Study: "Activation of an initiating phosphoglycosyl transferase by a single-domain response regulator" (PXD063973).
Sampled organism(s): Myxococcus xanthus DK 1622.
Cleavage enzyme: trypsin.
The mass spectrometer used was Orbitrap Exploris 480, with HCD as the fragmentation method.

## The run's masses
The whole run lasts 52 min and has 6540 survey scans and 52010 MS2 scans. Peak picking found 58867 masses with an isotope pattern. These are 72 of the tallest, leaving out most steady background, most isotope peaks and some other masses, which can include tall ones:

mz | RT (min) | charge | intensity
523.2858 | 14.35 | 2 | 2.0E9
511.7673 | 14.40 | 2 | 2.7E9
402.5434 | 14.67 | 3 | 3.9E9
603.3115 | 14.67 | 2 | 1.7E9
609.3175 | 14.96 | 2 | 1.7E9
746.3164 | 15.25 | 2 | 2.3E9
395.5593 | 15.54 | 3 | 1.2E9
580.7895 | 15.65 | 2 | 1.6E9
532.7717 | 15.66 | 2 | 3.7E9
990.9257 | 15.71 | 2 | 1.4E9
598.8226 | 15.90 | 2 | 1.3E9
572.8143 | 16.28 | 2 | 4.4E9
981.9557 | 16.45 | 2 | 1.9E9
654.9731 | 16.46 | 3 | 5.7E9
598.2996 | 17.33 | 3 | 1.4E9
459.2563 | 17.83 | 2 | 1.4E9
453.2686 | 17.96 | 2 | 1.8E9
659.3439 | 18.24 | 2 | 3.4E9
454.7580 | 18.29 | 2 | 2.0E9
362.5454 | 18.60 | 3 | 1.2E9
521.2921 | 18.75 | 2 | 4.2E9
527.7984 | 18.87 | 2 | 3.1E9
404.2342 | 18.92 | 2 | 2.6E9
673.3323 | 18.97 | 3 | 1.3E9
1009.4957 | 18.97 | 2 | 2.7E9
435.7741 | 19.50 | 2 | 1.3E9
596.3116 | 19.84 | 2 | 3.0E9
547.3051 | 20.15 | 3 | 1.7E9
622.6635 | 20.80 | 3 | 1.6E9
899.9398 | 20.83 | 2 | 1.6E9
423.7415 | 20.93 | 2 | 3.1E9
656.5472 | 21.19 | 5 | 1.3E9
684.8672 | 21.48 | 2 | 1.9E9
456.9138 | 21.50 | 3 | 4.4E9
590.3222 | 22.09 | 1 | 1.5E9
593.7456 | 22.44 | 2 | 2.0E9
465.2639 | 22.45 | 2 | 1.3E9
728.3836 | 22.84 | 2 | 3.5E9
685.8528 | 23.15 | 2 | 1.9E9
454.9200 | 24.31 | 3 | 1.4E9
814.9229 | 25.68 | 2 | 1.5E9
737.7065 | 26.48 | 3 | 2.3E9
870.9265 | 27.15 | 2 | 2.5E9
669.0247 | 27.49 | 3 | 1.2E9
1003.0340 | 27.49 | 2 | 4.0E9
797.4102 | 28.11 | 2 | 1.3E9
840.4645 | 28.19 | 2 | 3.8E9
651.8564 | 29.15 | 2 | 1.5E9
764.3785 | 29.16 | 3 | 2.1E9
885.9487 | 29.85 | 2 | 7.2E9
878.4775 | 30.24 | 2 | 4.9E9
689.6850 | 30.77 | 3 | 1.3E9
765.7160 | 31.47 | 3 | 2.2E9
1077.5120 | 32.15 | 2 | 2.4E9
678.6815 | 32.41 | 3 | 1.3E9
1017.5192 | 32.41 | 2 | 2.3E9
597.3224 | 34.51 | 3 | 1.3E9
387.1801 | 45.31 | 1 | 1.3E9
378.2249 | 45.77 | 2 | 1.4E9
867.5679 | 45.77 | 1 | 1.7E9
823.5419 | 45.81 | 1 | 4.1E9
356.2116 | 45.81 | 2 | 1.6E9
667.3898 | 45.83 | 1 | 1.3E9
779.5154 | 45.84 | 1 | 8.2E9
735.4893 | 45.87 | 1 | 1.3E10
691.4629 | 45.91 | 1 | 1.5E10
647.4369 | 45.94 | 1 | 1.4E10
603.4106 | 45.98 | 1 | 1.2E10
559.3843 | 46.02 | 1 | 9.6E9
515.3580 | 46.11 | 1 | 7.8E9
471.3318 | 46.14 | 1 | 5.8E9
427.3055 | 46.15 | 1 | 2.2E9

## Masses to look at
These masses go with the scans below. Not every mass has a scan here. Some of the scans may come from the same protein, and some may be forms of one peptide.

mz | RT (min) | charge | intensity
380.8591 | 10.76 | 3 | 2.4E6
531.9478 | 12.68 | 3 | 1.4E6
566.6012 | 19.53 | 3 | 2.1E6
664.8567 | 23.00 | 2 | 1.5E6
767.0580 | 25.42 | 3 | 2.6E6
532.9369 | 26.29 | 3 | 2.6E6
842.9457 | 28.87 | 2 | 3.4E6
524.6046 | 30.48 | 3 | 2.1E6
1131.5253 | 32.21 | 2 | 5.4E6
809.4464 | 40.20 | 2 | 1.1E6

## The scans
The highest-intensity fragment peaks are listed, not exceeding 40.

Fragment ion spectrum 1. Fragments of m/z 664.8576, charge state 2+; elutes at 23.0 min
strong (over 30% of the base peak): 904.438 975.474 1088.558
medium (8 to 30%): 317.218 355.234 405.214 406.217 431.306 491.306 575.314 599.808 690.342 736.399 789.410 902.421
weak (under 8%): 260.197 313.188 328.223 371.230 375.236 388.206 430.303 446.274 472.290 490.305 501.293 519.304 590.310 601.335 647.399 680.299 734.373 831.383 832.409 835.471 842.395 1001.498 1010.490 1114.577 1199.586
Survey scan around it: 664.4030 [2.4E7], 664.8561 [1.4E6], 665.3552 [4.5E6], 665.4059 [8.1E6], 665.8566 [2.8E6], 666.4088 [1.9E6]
Peptide call: TILVADDEPSIR, 90%
Assignments: y(3) +SIR at 375.236 | y(4) +P at 472.290 | y(5) +E at 601.335 | y(7) +DD at 831.383 | y(8) +A at 902.421 | y(9) +V at 1001.498 | y(10) +L at 1114.577 | b(3) +TIL at 328.223

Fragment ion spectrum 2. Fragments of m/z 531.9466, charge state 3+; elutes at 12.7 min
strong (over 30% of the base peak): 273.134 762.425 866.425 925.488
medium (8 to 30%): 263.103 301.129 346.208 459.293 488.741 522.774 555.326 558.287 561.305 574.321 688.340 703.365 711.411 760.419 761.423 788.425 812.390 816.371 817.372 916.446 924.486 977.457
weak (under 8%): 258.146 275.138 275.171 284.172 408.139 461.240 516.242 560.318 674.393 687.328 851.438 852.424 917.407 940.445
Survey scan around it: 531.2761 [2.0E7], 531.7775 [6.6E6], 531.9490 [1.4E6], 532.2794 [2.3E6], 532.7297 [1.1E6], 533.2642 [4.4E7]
Peptide call: SSIGHTSAAAGVASIHK, 90%
Assignments: y(2) +HK at 284.172 | y(5) +ASI at 555.326 | y(7) +GV at 711.411 | b(9) at 812.390 | b(11) +AG at 940.445

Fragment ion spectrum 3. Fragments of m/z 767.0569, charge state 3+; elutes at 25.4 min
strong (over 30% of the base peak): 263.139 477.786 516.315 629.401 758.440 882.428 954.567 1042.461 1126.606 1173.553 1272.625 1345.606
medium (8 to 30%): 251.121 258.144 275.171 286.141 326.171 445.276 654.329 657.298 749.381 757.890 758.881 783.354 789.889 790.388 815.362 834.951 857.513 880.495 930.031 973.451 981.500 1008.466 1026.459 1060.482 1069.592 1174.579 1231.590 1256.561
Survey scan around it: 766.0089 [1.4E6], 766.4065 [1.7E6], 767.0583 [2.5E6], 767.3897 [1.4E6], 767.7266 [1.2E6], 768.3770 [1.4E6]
Peptide call: GYVEAHGTGTSLGDPVEIAGLQK, 99%
Assignments: y(2) +QK at 275.171 | y(4) +GL at 445.276 | y(5) +A at 516.315 | y(6) +I at 629.401 | y(7) +E at 758.440 | y(8) +V at 857.513 | y(9) +P at 954.567 | y(9) 2+ at 477.786 | y(10) +D at 1069.592 | y(11) +G at 1126.606 | b(6) at 657.298 | b(8) +GT at 815.362 | b(10) +GT at 973.451 | b(11) +S at 1060.482 | b(12) +L at 1173.553 | b(14) +GD at 1345.606 | y(2)-NH3 at 258.144 | y(20)-H2O 2+ at 981.500 | b(11)-H2O at 1042.461 | int(YV) at 263.139 | int(LGD) at 286.141 | int(PVE) at 326.171

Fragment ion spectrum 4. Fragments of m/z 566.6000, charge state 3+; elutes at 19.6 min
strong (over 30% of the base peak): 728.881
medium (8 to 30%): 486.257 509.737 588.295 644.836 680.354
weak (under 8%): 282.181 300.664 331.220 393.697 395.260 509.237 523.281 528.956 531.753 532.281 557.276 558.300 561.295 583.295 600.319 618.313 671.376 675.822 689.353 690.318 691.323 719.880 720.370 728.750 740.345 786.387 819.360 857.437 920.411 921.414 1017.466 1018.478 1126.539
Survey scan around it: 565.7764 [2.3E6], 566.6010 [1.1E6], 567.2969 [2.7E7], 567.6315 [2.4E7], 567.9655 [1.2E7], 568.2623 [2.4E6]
Peptide call: AFEDAGYAGEALDGRR, 90%
Assignments: y(2) +RR at 331.220 | y(12) 2+ at 618.313 | y(13) 2+ +D at 675.822 | y(14) 2+ +E at 740.345
Probably co-isolated: LPTEAEWER (2+, m/z 565.78): y(5) at 690.318 | y(6) at 819.360 | y(7) at 920.411 | y(8) at 1017.466

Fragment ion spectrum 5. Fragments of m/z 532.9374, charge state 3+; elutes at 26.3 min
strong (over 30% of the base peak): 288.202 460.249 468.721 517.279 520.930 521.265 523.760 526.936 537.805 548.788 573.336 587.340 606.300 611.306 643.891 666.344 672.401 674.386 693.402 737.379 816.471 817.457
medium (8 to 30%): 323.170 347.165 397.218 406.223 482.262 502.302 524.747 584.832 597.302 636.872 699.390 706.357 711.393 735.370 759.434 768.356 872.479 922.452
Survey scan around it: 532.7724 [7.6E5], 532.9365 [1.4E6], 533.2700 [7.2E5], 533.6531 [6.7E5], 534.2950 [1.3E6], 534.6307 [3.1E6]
Peptide call: QGSLDDVAHTLLN[Deamidated]GR, 95%
Assignments: y(3) +N[Deamidated]GR at 347.165 | y(4) +L at 460.249 | y(5) +L at 573.336 | y(6) +T at 674.386 | y(7) 2+ +H at 406.223 | y(10) 2+ +DVA at 548.788 | y(11) 2+ +D at 606.300 | y(13) 2+ +SL at 706.357 | y(7)-H2O 2+ at 397.218 | y(9)-H2O 2+ at 482.262 | y(11)-H2O 2+ at 597.302 | b(8)-H2O at 768.356 | precursor-H2O 3+ at 526.936

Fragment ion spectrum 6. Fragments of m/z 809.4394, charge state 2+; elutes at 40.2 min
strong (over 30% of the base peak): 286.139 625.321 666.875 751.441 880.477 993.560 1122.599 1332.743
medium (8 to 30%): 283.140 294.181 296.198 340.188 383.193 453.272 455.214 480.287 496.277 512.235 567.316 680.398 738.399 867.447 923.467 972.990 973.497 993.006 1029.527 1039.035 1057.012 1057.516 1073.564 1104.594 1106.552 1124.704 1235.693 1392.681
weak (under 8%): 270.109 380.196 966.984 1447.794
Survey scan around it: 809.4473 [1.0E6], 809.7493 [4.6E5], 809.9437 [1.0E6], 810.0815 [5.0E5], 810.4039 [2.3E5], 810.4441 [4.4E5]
Peptide call: LGDPIELEALSSVFK, 99%
Assignments: y(2) +FK at 294.181 | y(4) +SV at 480.287 | y(5) +S at 567.316 | y(6) +L at 680.398 | y(7) +A at 751.441 | y(8) +E at 880.477 | y(9) +L at 993.560 | y(10) +E at 1122.599 | y(11) +I at 1235.693 | y(12) +P at 1332.743 | y(12) 2+ at 666.875 | b(3) +LGD at 286.139 | b(4) +P at 383.193 | b(5) +I at 496.277 | b(6) +E at 625.321 | b(7) +L at 738.399 | b(8) +E at 867.447 | y(10)-H2O at 1104.594 | int(GDP) at 270.109 | int(PIE) at 340.188 | int(PIEL) at 453.272 | int(DPIE) at 455.214

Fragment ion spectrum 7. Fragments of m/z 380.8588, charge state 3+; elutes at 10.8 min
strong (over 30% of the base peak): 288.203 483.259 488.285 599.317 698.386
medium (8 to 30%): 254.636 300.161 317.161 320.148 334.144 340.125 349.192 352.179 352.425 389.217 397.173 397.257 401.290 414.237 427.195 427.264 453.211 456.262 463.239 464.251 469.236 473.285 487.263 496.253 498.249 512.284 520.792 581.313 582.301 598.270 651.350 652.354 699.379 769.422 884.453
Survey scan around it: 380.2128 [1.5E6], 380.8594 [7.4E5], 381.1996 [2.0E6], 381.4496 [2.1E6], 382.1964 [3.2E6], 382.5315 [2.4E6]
Peptide call: AGQDAVSDHLK, 99%
Assignments: y(3) +HLK at 397.257 | y(4) +D at 512.284 | y(5) +S at 599.317 | y(5) 2+ at 300.161 | y(6) +V at 698.386 | y(7) +A at 769.422 | y(8) +D at 884.453 | y(9)-NH3 2+ at 498.249 | int(SDH) at 340.125 | int(SDHL) at 453.211
Probably co-isolated: KPAADPAVVDR (3+, m/z 380.21): y(3) at 389.217 | b(5) at 483.259 | y(4) at 488.285 | b(7) at 651.350

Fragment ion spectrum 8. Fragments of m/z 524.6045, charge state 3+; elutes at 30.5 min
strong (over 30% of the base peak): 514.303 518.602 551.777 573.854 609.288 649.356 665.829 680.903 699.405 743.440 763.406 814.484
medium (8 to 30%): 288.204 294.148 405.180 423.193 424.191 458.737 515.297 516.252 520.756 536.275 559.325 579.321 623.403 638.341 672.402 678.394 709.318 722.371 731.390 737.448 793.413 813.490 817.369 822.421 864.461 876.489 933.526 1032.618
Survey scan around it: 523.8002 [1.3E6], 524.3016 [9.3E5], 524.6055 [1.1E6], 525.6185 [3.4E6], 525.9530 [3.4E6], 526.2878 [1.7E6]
Peptide call: QLLDWMRDPELR, 99%
Assignments: y(2) +LR at 288.204 | y(4) +PE at 514.303 | y(7) 2+ +MRD at 458.737 | y(8) 2+ +W at 551.777 | y(9) 2+ +D at 609.288 | y(10) 2+ +L at 665.829 | y(11) 2+ +L at 722.371 | b(5)-H2O at 638.341 | b(8)-H2O 2+ at 520.756 | precursor-H2O 3+ at 518.602

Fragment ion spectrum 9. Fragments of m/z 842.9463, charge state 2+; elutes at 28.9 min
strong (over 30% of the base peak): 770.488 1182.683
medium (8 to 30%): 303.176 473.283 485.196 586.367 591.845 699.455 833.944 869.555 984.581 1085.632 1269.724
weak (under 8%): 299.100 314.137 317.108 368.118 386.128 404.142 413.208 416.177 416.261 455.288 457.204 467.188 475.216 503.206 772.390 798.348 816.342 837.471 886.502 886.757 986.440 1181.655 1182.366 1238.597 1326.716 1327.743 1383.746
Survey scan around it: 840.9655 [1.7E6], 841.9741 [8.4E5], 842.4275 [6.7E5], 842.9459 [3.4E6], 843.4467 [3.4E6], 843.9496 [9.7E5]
Peptide call: VSDGGSPTDVAIIGLAGR, 99%
Assignments: y(3) +AGR at 303.176 | y(4) +L at 416.261 | y(5) +G at 473.283 | y(6) +I at 586.367 | y(7) +I at 699.455 | y(8) +A at 770.488 | y(9) +V at 869.555 | y(10) +D at 984.581 | y(11) +T at 1085.632 | y(12) +P at 1182.683 | y(12) 2+ at 591.845 | y(13) +S at 1269.724 | y(15) +GG at 1383.746 | b(5) at 416.177 | b(6) +S at 503.206 | b(9) +PTD at 816.342 | b(11) +VA at 986.440 | b(6)-H2O at 485.196 | a(6) at 475.216 | precursor-H2O 2+ at 833.944 | int(PTD) at 314.137 | int(SDGG) at 317.108

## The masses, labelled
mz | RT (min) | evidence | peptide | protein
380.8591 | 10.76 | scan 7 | AGQDAVSDHLK | Non-ribosomal peptide synthase/polyketide synthase Ta1 (Q1D5F8)
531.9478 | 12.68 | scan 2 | SSIGHTSAAAGVASIHK | Non-ribosomal peptide synthase/polyketide synthase Ta1 (Q1D5F8)
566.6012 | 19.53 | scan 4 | AFEDAGYAGEALDGRR | Non-ribosomal peptide synthase/polyketide synthase Ta1 (Q1D5F8)
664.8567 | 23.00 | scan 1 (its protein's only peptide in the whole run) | TILVADDEPSIR | pilR2 (rests on one peptide)
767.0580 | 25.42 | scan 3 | GYVEAHGTGTSLGDPVEIAGLQK | Non-ribosomal peptide synthase/polyketide synthase Ta1 (Q1D5F8)
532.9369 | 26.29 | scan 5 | QGSLDDVAHTLLN[Deamidated]GR | Non-ribosomal peptide synthase/polyketide synthase Ta1 (Q1D5F8)
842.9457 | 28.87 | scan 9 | VSDGGSPTDVAIIGLAGR | Non-ribosomal peptide synthase/polyketide synthase Ta1 (Q1D5F8)
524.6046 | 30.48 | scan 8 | QLLDWMRDPELR | Non-ribosomal peptide synthase/polyketide synthase Ta1 (Q1D5F8)
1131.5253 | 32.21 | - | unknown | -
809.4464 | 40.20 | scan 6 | LGDPIELEALSSVFK | Non-ribosomal peptide synthase/polyketide synthase Ta1 (Q1D5F8)

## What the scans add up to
- Scans 2, 3, 4, 5, 6, 7, 8 and 9: 8 peptides of Non-ribosomal peptide synthase/polyketide synthase Ta1 (MXAN_3935, Q1D5F8). These scans cover residues 6767-6782, 6978-6992, 7008-7024, 8019-8029, 8127-8144, 8440-8462 and 8608-8634 of its 8982 residues.